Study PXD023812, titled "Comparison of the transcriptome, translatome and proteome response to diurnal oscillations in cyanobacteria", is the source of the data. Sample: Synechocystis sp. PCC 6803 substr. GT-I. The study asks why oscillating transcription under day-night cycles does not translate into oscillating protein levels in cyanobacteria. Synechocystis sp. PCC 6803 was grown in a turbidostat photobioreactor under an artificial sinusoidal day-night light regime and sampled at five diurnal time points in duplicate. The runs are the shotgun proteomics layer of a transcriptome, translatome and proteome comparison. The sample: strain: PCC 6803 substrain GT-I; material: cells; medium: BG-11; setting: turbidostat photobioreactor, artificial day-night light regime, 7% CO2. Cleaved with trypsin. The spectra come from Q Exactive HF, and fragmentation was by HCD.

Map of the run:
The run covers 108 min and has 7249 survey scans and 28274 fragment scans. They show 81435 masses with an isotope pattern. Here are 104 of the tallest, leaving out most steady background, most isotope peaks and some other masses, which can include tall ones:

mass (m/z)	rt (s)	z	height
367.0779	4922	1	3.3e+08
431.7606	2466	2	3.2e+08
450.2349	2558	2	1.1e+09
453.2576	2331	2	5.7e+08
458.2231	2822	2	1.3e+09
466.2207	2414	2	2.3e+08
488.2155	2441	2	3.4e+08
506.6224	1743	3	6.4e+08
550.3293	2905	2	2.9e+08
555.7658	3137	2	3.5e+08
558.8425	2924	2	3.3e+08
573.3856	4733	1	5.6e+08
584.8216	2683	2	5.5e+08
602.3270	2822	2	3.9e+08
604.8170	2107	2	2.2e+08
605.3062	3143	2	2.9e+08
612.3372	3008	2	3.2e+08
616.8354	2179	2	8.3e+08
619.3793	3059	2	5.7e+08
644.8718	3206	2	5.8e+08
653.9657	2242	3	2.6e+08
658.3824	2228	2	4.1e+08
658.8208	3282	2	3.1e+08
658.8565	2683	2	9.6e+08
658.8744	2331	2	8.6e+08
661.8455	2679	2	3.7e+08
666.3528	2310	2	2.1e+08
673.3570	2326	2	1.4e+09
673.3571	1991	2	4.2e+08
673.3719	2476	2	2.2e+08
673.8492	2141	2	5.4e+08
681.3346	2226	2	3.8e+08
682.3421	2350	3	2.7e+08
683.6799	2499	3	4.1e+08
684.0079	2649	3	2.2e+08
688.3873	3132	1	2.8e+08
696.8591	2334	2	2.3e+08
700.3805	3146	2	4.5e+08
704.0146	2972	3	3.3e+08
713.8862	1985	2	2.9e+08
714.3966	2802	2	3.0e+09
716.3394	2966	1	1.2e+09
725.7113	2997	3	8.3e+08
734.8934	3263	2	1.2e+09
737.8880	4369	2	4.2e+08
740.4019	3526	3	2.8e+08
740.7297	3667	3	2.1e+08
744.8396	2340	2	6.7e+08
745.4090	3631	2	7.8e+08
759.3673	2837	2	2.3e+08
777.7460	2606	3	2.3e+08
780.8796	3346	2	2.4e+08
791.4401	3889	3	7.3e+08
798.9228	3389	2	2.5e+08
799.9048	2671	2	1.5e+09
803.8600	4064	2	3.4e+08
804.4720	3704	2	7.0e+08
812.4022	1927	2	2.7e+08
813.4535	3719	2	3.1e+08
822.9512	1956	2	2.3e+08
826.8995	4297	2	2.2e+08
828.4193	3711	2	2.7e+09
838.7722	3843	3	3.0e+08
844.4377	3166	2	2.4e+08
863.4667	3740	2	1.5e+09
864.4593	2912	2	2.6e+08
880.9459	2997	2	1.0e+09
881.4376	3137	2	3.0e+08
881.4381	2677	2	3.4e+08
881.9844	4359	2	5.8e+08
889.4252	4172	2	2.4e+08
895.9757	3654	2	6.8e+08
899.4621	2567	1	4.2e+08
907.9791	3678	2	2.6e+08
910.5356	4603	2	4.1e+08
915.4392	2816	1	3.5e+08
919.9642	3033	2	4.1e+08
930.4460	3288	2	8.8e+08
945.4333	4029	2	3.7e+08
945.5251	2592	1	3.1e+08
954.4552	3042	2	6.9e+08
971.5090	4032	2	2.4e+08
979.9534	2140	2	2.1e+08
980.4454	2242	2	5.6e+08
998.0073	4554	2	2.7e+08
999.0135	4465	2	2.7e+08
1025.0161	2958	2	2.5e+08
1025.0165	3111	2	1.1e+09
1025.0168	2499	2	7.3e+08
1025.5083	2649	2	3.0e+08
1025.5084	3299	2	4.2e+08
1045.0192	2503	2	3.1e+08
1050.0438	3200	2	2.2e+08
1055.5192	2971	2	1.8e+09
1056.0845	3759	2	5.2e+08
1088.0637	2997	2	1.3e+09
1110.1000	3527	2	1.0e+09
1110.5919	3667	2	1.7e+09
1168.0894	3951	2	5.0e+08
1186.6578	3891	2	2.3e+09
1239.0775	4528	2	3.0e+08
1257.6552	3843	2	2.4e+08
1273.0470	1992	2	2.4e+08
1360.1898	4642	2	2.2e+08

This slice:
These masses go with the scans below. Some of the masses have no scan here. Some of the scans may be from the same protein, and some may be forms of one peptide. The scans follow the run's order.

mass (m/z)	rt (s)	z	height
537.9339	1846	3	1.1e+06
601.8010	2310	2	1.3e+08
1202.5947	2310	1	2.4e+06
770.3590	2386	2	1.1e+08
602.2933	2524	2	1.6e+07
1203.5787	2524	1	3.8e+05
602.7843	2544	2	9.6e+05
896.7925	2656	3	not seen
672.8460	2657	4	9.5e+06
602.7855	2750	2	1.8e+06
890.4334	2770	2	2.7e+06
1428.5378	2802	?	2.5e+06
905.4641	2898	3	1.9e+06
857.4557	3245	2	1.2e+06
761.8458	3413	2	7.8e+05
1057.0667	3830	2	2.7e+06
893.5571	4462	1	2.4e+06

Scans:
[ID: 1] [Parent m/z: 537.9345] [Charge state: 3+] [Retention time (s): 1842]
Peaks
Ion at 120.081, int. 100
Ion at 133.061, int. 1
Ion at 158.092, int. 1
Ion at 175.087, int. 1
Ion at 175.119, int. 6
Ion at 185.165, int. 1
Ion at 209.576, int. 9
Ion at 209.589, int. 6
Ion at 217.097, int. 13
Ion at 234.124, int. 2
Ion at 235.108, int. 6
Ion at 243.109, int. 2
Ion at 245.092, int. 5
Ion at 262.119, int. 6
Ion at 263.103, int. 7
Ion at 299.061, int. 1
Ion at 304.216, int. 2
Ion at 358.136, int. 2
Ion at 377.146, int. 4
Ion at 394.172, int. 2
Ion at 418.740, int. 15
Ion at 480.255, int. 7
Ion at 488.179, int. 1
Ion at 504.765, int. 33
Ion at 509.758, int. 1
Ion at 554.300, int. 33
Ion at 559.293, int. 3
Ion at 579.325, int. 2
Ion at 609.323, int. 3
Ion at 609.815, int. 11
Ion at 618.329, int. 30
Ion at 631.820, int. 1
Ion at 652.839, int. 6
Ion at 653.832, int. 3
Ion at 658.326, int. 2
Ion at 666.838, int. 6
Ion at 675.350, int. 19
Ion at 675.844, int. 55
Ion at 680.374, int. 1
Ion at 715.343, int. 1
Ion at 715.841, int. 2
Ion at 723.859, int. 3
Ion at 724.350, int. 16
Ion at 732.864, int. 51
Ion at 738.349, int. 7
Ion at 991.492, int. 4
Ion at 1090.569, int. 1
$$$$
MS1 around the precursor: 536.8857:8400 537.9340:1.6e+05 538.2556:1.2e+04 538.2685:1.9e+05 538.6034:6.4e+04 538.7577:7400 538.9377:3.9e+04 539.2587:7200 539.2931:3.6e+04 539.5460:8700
Best match: FNN[Deamidated]QVGDRTVGFTR
Match confidence: leaning, 80%
Alternatives: FN[Deamidated]NQVGDRTVGFTR (doubtful, 20%)
These differ only in where the modification sits.
Source protein: Phycobilisome 32.1 kDa linker polypeptide, phycocyanin-associated, rod 1 (cpcC1, P73203)
Fragments explained for the leading candidate: y1 (175.119); y4 (480.255); y5 (579.325); y6 (680.374); y7²⁺ (418.740); y9²⁺ (504.765); y10²⁺ (554.300); y11²⁺ (618.329); y12²⁺ (675.844); y13²⁺ (732.864); b2 (262.119); b3 (377.146); y1-NH3 (158.092); y9-NH3 (991.492); y10-NH3 (1090.569); y11-H2O²⁺ (609.323); y11-NH3²⁺ (609.815); y12-H2O²⁺ (666.838); y13-H2O²⁺ (723.859); y13-NH3²⁺ (724.350); b2-NH3 (245.092); b4-NH3 (488.179); a2 (234.124); internal-NN[Deamidated]Q (358.136); immonium F (120.081)

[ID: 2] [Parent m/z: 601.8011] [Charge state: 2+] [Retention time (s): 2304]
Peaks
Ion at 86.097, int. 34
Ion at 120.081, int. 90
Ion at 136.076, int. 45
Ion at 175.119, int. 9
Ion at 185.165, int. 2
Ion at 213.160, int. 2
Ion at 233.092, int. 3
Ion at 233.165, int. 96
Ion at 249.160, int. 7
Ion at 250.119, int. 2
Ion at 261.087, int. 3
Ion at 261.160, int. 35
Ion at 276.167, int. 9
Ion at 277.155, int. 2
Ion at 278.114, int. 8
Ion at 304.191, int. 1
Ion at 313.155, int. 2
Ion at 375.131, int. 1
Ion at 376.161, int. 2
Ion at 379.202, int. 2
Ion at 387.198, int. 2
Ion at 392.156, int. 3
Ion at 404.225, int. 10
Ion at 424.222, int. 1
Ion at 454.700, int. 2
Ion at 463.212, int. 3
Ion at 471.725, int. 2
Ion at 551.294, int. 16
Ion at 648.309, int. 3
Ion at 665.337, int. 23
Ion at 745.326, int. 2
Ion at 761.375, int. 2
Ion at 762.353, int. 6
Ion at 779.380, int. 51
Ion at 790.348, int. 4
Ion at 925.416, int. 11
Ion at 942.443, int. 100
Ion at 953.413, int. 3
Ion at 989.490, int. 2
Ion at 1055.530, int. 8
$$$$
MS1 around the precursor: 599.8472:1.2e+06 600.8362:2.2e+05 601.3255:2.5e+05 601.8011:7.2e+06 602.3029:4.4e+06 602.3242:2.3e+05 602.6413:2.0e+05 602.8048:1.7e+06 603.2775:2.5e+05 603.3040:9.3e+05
Best match: FLYNNFQTR
Match confidence: confident, 99%
Source protein: Phycobilisome 32.1 kDa linker polypeptide, phycocyanin-associated, rod 1 (cpcC1, P73203)
Peaks accounted for: y1 (175.119); y2 (276.167); y3 (404.225); y4 (551.294); y5 (665.337); y6 (779.380); y7 (942.443); y7²⁺ (471.725); y8 (1055.530); b2 (261.160); b3 (424.222); y3-NH3 (387.198); y5-NH3 (648.309); y6-H2O (761.375); y6-NH3 (762.353); y7-NH3 (925.416); y7-NH3²⁺ (463.212); a2 (233.165); internal-LY-CO (249.160); internal-YN-CO (250.119); internal-LY (277.155); internal-YN (278.114); internal-NNF (376.161); internal-YNN (392.156); immonium L/I (86.097); immonium F (120.081); immonium Y (136.076)

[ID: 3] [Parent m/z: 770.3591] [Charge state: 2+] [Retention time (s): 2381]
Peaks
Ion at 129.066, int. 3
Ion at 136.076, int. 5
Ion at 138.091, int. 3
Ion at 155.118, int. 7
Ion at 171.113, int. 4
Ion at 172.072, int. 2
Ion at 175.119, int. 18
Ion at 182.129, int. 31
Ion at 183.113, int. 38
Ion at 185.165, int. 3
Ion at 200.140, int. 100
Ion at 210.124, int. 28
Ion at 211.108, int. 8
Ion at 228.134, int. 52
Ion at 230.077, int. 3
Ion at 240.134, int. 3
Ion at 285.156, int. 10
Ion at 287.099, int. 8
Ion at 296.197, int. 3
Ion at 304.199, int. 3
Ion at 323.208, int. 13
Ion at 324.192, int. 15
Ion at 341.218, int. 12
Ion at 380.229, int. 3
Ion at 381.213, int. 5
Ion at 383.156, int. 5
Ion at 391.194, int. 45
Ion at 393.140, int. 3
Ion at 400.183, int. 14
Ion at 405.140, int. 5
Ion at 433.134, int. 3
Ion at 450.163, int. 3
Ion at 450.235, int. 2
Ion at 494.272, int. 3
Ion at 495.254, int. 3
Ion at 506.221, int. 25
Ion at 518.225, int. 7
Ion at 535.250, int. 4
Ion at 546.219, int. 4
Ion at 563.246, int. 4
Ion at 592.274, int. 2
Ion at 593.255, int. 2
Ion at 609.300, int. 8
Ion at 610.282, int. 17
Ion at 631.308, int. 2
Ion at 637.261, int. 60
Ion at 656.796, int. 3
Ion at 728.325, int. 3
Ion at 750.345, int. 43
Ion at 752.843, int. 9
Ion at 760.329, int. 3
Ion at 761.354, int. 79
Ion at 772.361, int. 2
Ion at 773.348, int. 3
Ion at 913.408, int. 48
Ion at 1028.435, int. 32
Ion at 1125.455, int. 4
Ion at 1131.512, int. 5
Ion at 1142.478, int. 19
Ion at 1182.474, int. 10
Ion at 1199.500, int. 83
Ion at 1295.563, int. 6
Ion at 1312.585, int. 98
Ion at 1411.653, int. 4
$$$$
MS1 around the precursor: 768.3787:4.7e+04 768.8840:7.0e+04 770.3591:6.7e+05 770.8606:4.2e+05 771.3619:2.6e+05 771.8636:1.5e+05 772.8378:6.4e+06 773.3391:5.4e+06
Best match: QVLGNDYIMDSER
Match confidence: confident, 99%
Source protein: Phycobilisome 32.1 kDa linker polypeptide, phycocyanin-associated, rod 1 (cpcC1, P73203)
Peaks accounted for: y1 (175.119); y3 (391.194); y4 (506.221); y5 (637.261); y6 (750.345); y7 (913.408); y8 (1028.435); y9 (1142.478); y10 (1199.500); y11 (1312.585); y11²⁺ (656.796); y12 (1411.653); b2 (228.134); b3 (341.218); y9-NH3 (1125.455); y10-NH3 (1182.474); y11-NH3 (1295.563); b2-H2O (210.124); b2-NH3 (211.108); b3-H2O (323.208); b3-NH3 (324.192); b4-H2O (380.229); b4-NH3 (381.213); b5-H2O (494.272); b5-NH3 (495.254); b6-H2O (609.300); b6-NH3 (610.282); b7-H2O (772.361); b7-NH3 (773.348); b10-H2O (1131.512); a2 (200.140); p-H2O²⁺ (761.354); internal-LG (171.113); internal-GN (172.072); internal-ND (230.077); internal-LGN (285.156); internal-GND (287.099); internal-NDY (393.140); internal-LGND (400.183); internal-GNDY (450.163); immonium Y (136.076)

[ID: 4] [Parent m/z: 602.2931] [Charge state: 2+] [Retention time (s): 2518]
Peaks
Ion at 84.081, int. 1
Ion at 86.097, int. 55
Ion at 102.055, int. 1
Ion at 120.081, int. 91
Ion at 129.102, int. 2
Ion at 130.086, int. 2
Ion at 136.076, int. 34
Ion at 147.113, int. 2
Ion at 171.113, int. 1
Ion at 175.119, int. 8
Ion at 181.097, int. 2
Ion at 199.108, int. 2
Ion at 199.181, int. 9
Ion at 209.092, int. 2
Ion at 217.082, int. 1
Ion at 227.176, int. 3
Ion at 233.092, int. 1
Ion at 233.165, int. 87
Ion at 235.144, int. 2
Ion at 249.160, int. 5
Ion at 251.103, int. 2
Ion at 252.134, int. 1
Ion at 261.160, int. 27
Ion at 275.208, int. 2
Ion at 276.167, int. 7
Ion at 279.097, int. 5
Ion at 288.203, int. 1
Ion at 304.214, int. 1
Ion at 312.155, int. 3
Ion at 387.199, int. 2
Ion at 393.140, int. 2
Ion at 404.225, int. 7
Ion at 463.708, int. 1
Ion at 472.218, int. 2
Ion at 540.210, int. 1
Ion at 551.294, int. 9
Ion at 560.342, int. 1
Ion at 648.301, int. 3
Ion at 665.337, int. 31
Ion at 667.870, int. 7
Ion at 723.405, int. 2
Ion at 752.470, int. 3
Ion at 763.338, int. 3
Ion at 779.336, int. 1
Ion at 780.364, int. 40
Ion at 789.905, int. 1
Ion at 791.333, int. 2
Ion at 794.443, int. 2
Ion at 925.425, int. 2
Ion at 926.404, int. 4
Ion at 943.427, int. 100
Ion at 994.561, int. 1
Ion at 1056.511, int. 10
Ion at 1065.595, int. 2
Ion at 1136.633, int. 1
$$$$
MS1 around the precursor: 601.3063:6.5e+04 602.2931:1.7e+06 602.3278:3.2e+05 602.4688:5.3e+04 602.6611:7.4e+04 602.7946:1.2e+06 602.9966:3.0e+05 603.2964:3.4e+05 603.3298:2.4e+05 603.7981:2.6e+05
Against scan 2, the neutral mass is about 0.98 Da heavier. Recurring here: that scan's b2, y1, y2, y3, y4 and y5. Moved by the same mass, divided by the ion's charge: that scan's y6 to 780.364, y7 to 943.427, y7²⁺ to 472.218, y8 to 1056.511.
Best match: FLYN[Deamidated]NFQTR
Match confidence: confident, 99%
Source protein: Phycobilisome 32.1 kDa linker polypeptide, phycocyanin-associated, rod 1 (cpcC1, P73203)
Peaks accounted for: y1 (175.119); y2 (276.167); y3 (404.225); y4 (551.294); y5 (665.337); y6 (780.364); y7 (943.427); y7²⁺ (472.218); y8 (1056.511); b2 (261.160); y3-NH3 (387.199); y6-NH3 (763.338); y7-H2O (925.425); y7-NH3 (926.404); y7-NH3²⁺ (463.708); a2 (233.165); internal-YN[Deamidated]-CO (251.103); internal-YN[Deamidated] (279.097); internal-YN[Deamidated]N (393.140); internal-YN[Deamidated]NF (540.210); immonium L/I (86.097); immonium F (120.081); immonium Y (136.076)

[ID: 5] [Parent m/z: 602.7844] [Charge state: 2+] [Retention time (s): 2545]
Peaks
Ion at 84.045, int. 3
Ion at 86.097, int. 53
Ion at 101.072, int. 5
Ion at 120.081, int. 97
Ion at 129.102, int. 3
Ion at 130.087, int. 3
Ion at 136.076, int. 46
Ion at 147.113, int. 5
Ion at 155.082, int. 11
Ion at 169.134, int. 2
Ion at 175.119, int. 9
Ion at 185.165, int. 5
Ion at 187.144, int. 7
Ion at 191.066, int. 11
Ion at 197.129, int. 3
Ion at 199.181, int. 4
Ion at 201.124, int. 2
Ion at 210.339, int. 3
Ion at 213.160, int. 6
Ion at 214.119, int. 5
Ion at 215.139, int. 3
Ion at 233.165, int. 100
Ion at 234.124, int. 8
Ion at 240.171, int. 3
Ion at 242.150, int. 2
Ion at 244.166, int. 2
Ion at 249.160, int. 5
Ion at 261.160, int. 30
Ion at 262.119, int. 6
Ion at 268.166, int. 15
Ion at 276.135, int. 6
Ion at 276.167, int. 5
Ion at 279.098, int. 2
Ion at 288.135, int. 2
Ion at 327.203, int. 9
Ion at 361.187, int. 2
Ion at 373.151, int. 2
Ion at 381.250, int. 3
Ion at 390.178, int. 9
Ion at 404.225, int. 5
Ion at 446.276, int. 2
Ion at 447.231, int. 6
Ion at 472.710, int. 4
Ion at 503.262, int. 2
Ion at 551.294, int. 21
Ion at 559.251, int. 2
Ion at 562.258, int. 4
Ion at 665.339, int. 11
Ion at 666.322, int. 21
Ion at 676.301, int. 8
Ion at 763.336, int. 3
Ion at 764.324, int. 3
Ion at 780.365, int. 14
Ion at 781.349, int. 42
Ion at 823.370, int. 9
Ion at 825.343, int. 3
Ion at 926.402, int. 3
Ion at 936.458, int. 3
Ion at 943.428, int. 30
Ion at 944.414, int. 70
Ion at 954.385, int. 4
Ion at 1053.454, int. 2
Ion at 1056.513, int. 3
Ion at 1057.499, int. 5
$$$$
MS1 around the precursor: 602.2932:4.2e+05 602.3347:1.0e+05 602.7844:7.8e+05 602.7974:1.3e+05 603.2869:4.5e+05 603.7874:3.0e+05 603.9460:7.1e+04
Against scan 4, this peptide measures about 0.98 Da heavier. The peaks in common include scan 4's b2, y1, y2, y3 and y4. Moved by the same mass, divided by the ion's charge: scan 4's y5 to 666.322, y6 to 781.349, y7 to 944.414, y7²⁺ to 472.710, y8 to 1057.499.
Best match: FLYN[Deamidated]N[Deamidated]FQTR
Match confidence: confident, 99%
Source protein: Phycobilisome 32.1 kDa linker polypeptide, phycocyanin-associated, rod 1 (cpcC1, P73203)
Peaks accounted for: y1 (175.119); y2 (276.167); y3 (404.225); y4 (551.294); y5 (666.322); y6 (781.349); y7 (944.414); y7²⁺ (472.710); y8 (1057.499); b2 (261.160); y6-H2O (763.336); y6-NH3 (764.324); y7-H2O (926.402); a2 (233.165); internal-FQ (276.135); internal-YN[Deamidated] (279.098); immonium Q-NH3 (84.045); immonium L/I (86.097); immonium Q (101.072); immonium F (120.081); immonium Y (136.076)

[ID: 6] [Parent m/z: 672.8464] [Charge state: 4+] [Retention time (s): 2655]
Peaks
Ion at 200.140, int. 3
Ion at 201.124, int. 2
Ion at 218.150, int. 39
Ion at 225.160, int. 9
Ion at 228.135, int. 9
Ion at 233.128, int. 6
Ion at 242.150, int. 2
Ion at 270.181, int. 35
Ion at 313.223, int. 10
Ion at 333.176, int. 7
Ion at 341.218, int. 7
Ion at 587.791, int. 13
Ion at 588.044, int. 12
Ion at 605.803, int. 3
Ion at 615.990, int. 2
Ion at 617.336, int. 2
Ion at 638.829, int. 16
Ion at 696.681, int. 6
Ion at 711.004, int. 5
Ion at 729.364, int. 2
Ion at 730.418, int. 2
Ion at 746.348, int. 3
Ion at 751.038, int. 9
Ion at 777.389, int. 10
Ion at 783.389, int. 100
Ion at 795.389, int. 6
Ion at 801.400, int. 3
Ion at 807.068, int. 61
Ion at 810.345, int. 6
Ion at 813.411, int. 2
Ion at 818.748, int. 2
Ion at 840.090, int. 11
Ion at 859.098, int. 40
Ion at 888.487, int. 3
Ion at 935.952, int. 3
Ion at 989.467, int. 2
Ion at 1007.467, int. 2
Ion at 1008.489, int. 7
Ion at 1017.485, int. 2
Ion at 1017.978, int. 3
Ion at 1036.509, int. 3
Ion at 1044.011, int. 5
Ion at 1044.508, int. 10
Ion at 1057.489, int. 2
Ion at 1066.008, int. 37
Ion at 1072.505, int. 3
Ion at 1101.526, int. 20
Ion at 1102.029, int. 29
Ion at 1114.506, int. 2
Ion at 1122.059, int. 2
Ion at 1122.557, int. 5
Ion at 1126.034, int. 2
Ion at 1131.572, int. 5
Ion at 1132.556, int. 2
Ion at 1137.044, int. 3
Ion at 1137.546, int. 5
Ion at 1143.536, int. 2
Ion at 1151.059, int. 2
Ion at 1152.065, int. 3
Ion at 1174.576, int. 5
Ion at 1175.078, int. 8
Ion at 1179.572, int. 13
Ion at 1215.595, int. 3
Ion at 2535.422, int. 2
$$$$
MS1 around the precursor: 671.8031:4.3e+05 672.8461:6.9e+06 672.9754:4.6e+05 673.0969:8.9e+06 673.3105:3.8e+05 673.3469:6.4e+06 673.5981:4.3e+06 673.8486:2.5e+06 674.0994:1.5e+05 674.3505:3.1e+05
Best match: LGVAPYNESRPVELRPDFSLDDAK
Match confidence: confident, 99%
Source protein: Phycobilisome 32.1 kDa linker polypeptide, phycocyanin-associated, rod 1 (cpcC1, P73203)
Peaks accounted for: y2 (218.150); y3 (333.176); y7 (795.389); y9 (1007.467); y11²⁺ (638.829); y18³⁺ (696.681); y19³⁺ (751.038); y20²⁺ (1174.576); y20³⁺ (783.389); y21³⁺ (807.068); y22³⁺ (840.090); y23³⁺ (859.098); b3 (270.181); b4 (341.218); y2-H2O (200.140); y2-NH3 (201.124); a4 (313.223); internal-GVA (228.135); y20²⁺+i (1175.078)

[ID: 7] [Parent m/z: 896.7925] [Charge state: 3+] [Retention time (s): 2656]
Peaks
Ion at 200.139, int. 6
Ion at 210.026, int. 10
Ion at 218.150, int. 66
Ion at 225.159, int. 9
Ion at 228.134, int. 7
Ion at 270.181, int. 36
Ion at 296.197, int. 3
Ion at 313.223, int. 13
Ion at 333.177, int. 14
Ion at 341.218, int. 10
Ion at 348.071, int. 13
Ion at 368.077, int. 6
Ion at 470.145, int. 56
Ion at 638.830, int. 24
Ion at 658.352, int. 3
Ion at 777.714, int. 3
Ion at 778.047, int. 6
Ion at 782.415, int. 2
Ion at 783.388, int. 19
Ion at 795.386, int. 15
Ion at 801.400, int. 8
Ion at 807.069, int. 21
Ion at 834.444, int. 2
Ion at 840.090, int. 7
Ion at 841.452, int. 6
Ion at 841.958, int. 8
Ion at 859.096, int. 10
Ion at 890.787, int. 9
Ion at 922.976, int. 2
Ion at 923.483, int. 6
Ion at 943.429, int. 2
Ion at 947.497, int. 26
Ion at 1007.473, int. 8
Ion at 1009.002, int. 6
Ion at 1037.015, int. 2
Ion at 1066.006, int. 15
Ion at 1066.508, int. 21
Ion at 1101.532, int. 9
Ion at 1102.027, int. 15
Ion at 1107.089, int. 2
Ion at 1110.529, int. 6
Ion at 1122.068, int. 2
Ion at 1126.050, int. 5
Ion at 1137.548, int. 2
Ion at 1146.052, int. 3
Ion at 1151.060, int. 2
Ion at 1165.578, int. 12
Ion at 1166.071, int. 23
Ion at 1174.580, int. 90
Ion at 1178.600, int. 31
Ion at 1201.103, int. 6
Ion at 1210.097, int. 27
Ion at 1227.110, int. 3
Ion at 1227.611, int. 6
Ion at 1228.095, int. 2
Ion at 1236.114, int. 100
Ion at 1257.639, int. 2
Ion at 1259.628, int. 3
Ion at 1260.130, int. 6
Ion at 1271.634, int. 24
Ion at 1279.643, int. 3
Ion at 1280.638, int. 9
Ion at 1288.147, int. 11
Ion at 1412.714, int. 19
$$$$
Same neutral mass as scan 6, at another charge and at about the same time. Shared peaks include that scan's y3, y7, y9, y11²⁺, y20²⁺, y21³⁺, y22³⁺ and y23³⁺.
Best match: LGVAPYNESRPVELRPDFSLDDAK
Match confidence: confident, 99%
Source protein: Phycobilisome 32.1 kDa linker polypeptide, phycocyanin-associated, rod 1 (cpcC1, P73203)
Peaks accounted for: y2 (218.150); y3 (333.177); y7 (795.386); y9 (1007.473); y11²⁺ (638.830); y16²⁺ (922.976); y19²⁺ (1126.050); y20²⁺ (1174.580); y21²⁺ (1210.097); y21³⁺ (807.069); y22²⁺ (1259.628); y22³⁺ (840.090); y23²⁺ (1288.147); y23³⁺ (859.096); b3 (270.181); b4 (341.218); b13 (1412.714); b15²⁺ (841.452); b17²⁺ (947.497); b21²⁺ (1178.600); b22²⁺ (1236.114); b23²⁺ (1271.634); y2-H2O (200.139); y20-H2O²⁺ (1165.578); y20-NH3²⁺ (1166.071); y21-H2O²⁺ (1201.103); y23-NH3²⁺ (1279.643); b22-H2O²⁺ (1227.110); b22-NH3²⁺ (1227.611); a4 (313.223); p-H2O³⁺ (890.787); internal-GVA (228.134); b15²⁺+i (841.958); y22²⁺+i (1260.130)

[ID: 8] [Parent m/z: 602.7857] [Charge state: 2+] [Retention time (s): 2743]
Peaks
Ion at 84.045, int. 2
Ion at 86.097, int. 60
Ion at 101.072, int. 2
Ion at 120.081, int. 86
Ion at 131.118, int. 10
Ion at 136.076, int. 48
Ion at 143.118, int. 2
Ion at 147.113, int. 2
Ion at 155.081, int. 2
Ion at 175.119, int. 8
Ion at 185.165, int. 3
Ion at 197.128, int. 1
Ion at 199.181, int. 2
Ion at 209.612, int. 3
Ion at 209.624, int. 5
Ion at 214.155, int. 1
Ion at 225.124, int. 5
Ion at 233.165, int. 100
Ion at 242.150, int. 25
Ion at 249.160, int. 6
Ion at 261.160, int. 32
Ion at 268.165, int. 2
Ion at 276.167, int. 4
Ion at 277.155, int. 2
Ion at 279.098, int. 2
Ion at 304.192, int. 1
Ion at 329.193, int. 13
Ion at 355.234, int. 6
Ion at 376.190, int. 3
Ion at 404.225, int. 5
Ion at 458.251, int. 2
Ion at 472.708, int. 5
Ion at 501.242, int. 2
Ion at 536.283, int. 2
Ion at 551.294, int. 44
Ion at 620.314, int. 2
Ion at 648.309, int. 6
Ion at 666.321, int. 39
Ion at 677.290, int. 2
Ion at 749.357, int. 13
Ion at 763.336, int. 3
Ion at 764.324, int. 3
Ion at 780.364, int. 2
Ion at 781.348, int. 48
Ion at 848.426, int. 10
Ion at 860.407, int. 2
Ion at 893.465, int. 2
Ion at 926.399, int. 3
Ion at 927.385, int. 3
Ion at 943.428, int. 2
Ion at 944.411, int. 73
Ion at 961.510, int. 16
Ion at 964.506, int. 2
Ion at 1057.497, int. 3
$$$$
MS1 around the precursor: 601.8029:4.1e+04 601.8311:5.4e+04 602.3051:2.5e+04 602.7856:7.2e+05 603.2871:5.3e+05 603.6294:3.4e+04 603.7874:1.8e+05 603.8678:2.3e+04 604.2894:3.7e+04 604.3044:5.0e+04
Same precursor as scan 5, but 3 min later. Shared peaks include that scan's y2, y3, y4, y5, y6, y7, y7²⁺ and y8.
Best match: FLYN[Deamidated]N[Deamidated]FQTR
Match confidence: confident, 99%
Source protein: Phycobilisome 32.1 kDa linker polypeptide, phycocyanin-associated, rod 1 (cpcC1, P73203)
Peaks accounted for: y1 (175.119); y2 (276.167); y3 (404.225); y4 (551.294); y5 (666.321); y6 (781.348); y7 (944.411); y7²⁺ (472.708); y8 (1057.497); b2 (261.160); y5-H2O (648.309); y6-H2O (763.336); y6-NH3 (764.324); y7-H2O (926.399); y7-NH3 (927.385); a2 (233.165); internal-LY-CO (249.160); internal-LY (277.155); internal-YN[Deamidated] (279.098); immonium Q-NH3 (84.045); immonium L/I (86.097); immonium Q (101.072); immonium F (120.081); immonium Y (136.076)

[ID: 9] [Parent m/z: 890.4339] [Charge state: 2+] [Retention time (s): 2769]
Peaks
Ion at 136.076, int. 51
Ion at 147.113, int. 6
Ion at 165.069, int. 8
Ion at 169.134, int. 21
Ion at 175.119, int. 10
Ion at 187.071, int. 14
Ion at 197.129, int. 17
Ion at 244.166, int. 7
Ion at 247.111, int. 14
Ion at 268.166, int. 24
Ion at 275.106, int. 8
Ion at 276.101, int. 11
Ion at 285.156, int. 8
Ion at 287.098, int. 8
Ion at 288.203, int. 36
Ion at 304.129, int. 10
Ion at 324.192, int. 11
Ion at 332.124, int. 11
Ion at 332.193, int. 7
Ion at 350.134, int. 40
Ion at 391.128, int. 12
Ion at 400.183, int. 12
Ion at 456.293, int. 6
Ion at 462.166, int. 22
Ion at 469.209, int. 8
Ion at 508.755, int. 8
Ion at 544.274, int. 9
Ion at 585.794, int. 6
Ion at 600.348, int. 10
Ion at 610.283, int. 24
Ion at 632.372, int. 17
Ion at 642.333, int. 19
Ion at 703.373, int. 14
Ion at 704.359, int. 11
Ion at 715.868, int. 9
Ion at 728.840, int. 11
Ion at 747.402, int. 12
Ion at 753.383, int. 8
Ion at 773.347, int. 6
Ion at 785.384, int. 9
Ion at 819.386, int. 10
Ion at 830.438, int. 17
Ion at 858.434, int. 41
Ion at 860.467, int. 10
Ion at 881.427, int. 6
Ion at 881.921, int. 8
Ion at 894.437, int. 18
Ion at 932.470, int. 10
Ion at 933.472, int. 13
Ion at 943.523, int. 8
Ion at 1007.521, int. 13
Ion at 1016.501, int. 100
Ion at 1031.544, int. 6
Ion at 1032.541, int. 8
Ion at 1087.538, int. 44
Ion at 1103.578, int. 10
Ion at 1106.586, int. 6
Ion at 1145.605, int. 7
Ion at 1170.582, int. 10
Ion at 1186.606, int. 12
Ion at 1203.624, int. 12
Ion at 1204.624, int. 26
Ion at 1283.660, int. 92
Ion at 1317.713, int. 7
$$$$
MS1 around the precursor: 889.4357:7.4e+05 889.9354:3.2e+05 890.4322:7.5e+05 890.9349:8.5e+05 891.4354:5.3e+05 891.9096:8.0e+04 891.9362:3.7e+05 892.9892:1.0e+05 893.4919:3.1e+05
Best match: [Gln->pyro-Glu]-QVLGNDYIM[Oxidation]DSERLK
Match confidence: confident, 99%
Source protein: Phycobilisome 32.1 kDa linker polypeptide, phycocyanin-associated, rod 1 (cpcC1, P73203)
Peaks accounted for: y1 (147.113); y5 (632.372); y6 (747.402); y7 (894.437); y8 (1007.521); y9 (1170.582); y9²⁺ (585.794); y12²⁺ (728.840); y13²⁺ (785.384); b3 (324.192); b6 (610.283); b7 (773.347); y7-CH4SO (830.438); y8-CH4SO (943.523); y9-CH4SO (1106.586); y13-CH4SO²⁺ (753.383); p-CH4SO²⁺ (858.434); p-H2O²⁺ (881.427); p-NH3²⁺ (881.921); immonium Y (136.076)
Likely also present: M[Oxidation]QDAITAVINSADVQGK (2+), giving b2 (276.101); y3 (332.193); b3 (391.128); b4 (462.166); y7 (704.359)

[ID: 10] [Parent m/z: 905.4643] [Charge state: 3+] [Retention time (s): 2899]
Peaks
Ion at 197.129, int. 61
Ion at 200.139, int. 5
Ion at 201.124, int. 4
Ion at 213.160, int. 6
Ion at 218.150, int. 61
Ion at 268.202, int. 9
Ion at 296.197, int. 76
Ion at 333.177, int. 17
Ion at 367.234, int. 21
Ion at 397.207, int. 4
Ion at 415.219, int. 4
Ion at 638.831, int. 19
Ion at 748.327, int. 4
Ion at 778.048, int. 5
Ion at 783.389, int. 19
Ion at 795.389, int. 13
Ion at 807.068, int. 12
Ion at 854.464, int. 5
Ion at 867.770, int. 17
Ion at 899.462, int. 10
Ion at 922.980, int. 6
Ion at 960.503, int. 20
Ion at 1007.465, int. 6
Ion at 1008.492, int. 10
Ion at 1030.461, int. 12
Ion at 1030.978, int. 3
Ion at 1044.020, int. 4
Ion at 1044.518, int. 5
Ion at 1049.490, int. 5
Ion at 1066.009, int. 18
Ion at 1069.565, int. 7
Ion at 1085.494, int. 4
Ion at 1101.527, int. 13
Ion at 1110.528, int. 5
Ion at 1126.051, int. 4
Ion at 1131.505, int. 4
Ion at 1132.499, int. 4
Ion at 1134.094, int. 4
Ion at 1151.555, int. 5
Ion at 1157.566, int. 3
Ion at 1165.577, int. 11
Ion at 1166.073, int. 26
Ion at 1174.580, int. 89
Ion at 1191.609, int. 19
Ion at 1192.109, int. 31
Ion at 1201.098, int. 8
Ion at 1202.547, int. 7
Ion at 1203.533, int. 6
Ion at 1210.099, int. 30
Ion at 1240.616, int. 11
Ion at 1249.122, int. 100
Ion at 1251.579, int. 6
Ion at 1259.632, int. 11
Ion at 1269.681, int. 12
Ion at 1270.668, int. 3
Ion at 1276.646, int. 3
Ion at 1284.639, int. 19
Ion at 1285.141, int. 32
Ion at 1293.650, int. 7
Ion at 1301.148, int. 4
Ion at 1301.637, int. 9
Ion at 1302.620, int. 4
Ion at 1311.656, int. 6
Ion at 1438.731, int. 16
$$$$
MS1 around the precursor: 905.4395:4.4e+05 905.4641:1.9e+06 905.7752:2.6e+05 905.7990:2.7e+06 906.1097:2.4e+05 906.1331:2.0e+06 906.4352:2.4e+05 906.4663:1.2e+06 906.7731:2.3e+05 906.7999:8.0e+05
Relative to scan 6, the neutral mass is about 26.01 Da heavier. Shared peaks include scan 6's y2, y3, y7, y9, y11²⁺, y20²⁺ and y21³⁺. Shifted by that mass: scan 6's b3 to 296.197, b4 to 367.234.
Best match: [Delta:H(2)C(2)]-LGVAPYNESRPVELRPDFSLDDAK
Match confidence: leaning, 75%
Source protein: Phycobilisome 32.1 kDa linker polypeptide, phycocyanin-associated, rod 1 (cpcC1, P73203), if the peptide is right
Peaks accounted for: y2 (218.150); y3 (333.177); y7 (795.389); y9 (1007.465); y11 (1276.646); y11²⁺ (638.831); y16²⁺ (922.980); y18²⁺ (1044.518); y19²⁺ (1126.051); y20²⁺ (1174.580); y21²⁺ (1210.099); y21³⁺ (807.068); y22²⁺ (1259.632); b2 (197.129); b3 (296.197); b4 (367.234); b13 (1438.731); b15²⁺ (854.464); b17²⁺ (960.503); b20²⁺ (1134.094); b21²⁺ (1191.609); b22²⁺ (1249.122); b23²⁺ (1284.639); y2-H2O (200.139); y2-NH3 (201.124); y20-H2O²⁺ (1165.577); y20-NH3²⁺ (1166.073); y21-H2O²⁺ (1201.098); b22-NH3²⁺ (1240.616); a3 (268.202); p-H2O³⁺ (899.462); b21²⁺+i (1192.109); b23²⁺+i (1285.141)

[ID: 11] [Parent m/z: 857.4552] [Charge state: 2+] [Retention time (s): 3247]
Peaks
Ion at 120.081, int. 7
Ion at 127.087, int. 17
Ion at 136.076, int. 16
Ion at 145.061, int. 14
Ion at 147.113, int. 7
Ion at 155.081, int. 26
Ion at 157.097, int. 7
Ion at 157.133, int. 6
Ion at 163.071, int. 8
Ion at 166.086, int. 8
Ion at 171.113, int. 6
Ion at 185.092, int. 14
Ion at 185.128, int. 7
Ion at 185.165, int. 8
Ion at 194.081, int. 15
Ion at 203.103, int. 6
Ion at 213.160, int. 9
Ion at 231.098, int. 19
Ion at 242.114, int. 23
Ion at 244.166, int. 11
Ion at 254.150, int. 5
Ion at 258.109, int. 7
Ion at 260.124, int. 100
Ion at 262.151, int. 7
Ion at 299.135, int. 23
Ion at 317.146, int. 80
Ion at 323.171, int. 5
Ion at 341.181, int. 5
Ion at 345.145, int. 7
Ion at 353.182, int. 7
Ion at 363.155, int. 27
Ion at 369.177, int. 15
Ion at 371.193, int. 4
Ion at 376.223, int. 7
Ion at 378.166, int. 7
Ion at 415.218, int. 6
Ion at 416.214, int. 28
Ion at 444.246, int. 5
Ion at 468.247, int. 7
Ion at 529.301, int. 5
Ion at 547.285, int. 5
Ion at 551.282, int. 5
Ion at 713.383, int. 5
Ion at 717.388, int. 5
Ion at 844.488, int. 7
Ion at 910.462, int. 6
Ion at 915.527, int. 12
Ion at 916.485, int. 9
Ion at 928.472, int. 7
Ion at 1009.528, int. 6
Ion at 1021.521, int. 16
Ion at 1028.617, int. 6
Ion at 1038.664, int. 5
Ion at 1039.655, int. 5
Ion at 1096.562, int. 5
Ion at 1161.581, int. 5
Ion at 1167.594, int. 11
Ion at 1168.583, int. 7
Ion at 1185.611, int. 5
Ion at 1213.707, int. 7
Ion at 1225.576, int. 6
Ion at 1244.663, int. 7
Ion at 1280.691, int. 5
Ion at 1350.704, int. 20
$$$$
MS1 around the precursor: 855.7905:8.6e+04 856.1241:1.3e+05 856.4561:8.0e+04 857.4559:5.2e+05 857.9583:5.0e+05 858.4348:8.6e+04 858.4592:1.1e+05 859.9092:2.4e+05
Best match: LATELGQNTVSAIVGPSG
Match confidence: confident, 99%
Source protein: Phycobilisome 32.1 kDa linker polypeptide, phycocyanin-associated, rod 1 (cpcC1, P73203)
Peaks accounted for: y2 (163.071); y3 (260.124); y4 (317.146); y5 (416.214); y6 (529.301); b2 (185.128); b4 (415.218); b7 (713.383); b9 (928.472); b12 (1185.611); y2-H2O (145.061); y3-H2O (242.114); y4-H2O (299.135); b9-H2O (910.462); b10-H2O (1009.528); b11-H2O (1096.562); b12-H2O (1167.594); b12-NH3 (1168.583); b13-H2O (1280.691); a2 (157.133); internal-GP-CO (127.087); internal-GP (155.081); internal-VG (157.097); internal-LG (171.113); internal-PS (185.092); internal-IV-CO (185.165); internal-TE-CO (203.103); internal-IV (213.160); internal-TE (231.098); internal-VGP (254.150); internal-VGPS (341.181)

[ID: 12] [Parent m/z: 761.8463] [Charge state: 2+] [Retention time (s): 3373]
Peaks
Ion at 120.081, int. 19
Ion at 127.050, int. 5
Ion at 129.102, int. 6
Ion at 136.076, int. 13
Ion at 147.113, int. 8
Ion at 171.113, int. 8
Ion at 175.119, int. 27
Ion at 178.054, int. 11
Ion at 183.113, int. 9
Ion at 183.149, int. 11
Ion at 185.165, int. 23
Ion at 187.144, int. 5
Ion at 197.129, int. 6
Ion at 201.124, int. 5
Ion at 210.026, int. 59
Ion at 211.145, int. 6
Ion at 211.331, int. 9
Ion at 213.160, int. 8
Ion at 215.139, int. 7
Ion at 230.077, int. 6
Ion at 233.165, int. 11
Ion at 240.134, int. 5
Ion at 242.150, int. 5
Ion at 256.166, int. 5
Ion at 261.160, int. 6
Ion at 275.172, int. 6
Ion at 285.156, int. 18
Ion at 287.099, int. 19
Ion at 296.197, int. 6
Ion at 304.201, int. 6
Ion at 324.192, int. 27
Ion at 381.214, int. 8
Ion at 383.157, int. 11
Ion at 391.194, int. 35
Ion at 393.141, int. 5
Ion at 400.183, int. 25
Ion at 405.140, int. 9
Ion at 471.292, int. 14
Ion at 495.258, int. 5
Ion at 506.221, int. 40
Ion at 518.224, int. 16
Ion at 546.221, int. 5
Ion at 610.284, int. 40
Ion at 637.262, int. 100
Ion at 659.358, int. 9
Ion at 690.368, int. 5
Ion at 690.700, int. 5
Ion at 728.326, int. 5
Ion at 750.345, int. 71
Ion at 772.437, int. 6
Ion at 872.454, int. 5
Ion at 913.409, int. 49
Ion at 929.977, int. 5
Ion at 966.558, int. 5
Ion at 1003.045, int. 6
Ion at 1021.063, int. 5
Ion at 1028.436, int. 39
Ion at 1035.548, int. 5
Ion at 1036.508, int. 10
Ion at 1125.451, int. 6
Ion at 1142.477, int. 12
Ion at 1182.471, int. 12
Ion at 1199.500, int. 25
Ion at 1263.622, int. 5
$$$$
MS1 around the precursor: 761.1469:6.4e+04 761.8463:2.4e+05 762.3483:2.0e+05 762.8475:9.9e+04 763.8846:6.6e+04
Against scan 3, this peptide measures about 17.03 Da lighter. The peaks in common include scan 3's y3, y4, y5, y6, y7, y8, y9 and y10. Shifted by that mass: that scan's b3 to 324.192.
Best match: [Gln->pyro-Glu]-QVLGNDYIMDSER
Match confidence: confident, 99%
Source protein: Phycobilisome 32.1 kDa linker polypeptide, phycocyanin-associated, rod 1 (cpcC1, P73203)
Peaks accounted for: y1 (175.119); y3 (391.194); y4 (506.221); y5 (637.262); y6 (750.345); y7 (913.409); y8 (1028.436); y9 (1142.477); y10 (1199.500); b3 (324.192); b4 (381.214); b5 (495.258); b6 (610.284); y9-NH3 (1125.451); y10-NH3 (1182.471); a2 (183.113); a3 (296.197); internal-LG (171.113); internal-VL-CO (185.165); internal-VL (213.160); internal-ND (230.077); internal-LGN (285.156); internal-GND (287.099); internal-NDY (393.141); internal-LGND (400.183); immonium Y (136.076)

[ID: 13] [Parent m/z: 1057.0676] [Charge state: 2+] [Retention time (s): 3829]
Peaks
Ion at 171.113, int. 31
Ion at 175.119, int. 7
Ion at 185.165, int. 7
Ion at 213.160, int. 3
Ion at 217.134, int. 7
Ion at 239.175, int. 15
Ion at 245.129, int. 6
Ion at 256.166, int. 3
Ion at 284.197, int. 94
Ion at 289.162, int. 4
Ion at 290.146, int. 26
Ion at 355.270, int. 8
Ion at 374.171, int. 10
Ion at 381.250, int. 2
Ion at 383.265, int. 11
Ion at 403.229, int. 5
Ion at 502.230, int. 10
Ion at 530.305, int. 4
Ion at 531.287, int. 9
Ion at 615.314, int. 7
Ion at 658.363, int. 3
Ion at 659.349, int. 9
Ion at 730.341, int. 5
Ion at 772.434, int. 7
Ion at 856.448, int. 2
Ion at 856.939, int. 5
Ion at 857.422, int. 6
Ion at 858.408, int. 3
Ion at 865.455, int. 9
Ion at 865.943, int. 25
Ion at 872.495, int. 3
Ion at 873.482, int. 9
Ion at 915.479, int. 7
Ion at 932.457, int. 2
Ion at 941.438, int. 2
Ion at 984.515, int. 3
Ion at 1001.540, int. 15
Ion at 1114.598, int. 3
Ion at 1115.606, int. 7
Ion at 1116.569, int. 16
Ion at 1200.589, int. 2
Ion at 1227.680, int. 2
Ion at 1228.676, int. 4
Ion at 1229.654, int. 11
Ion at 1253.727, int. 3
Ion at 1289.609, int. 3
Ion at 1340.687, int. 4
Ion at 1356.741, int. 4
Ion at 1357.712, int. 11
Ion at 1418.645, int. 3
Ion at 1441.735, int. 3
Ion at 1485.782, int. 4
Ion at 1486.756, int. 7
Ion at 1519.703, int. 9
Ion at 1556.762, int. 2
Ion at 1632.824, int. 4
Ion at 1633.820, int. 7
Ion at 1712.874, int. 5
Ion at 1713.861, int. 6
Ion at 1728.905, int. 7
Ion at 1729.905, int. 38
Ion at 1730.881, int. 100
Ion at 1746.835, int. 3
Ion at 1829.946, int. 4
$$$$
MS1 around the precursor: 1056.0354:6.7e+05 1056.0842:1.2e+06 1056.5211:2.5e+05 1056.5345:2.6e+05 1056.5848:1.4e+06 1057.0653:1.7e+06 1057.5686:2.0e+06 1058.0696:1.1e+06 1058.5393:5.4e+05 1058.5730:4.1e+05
Best match: AVIVPFEQLN[Deamidated]QTLQQIN[Deamidated]R
Match confidence: confident, 98%
Source protein: Phycobilisome 32.1 kDa linker polypeptide, phycocyanin-associated, rod 1 (cpcC1, P73203)
Peaks accounted for: y1 (175.119); y2 (290.146); y3 (403.229); y4 (531.287); y5 (659.349); y6 (772.434); y7 (873.482); y8 (1001.540); y9 (1116.569); y10 (1229.654); y11 (1357.712); y12 (1486.756); y13 (1633.820); y14 (1730.881); y14²⁺ (865.943); y15 (1829.946); y15²⁺ (915.479); b2 (171.113); b3 (284.197); b4 (383.265); y7-NH3 (856.448); y8-NH3 (984.515); y11-NH3 (1340.687); y14-H2O (1712.874); y14-NH3 (1713.861); y14-H2O²⁺ (856.939); y14-NH3²⁺ (857.422); a4 (355.270); internal-VI-CO (185.165); internal-VI (213.160); internal-PF-CO (217.134); internal-PF (245.129); internal-PFE (374.171); internal-PFEQ (502.230); internal-PFEQL (615.314); internal-PFEQLN[Deamidated] (730.341)

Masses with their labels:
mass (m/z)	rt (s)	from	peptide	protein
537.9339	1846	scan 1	FNN[Deamidated]QVGDRTVGFTR (site uncertain)	cpcC1
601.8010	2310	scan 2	FLYNNFQTR	cpcC1
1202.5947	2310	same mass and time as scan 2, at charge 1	FLYNNFQTR	cpcC1
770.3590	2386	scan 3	QVLGNDYIMDSER	cpcC1
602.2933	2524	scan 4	FLYN[Deamidated]NFQTR	cpcC1
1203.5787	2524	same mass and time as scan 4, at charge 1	FLYN[Deamidated]NFQTR	cpcC1
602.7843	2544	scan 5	FLYN[Deamidated]N[Deamidated]FQTR	cpcC1
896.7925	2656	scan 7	LGVAPYNESRPVELRPDFSLDDAK	cpcC1
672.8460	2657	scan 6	LGVAPYNESRPVELRPDFSLDDAK	cpcC1
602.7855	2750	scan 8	FLYN[Deamidated]N[Deamidated]FQTR	cpcC1
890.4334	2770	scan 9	[Gln->pyro-Glu]-QVLGNDYIM[Oxidation]DSERLK	cpcC1
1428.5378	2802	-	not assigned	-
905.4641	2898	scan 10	[Delta:H(2)C(2)]-LGVAPYNESRPVELRPDFSLDDAK (uncertain)	cpcC1, if the peptide is right
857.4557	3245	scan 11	LATELGQNTVSAIVGPSG	cpcC1
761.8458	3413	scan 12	[Gln->pyro-Glu]-QVLGNDYIMDSER	cpcC1
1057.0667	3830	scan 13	AVIVPFEQLN[Deamidated]QTLQQIN[Deamidated]R	cpcC1
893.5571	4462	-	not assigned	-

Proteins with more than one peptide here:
- Scans 1, 2, 3, 4, 5, 6, 7, 8, 9, 11, 12 and 13: 7 peptides of Phycobilisome 32.1 kDa linker polypeptide, phycocyanin-associated, rod 1 (cpcC1, P73203). These scans cover residues 10-33, 42-56, 86-94, 153-166, 189-206 and 260-277 of its 291 residues. Scan 10 may belong here too.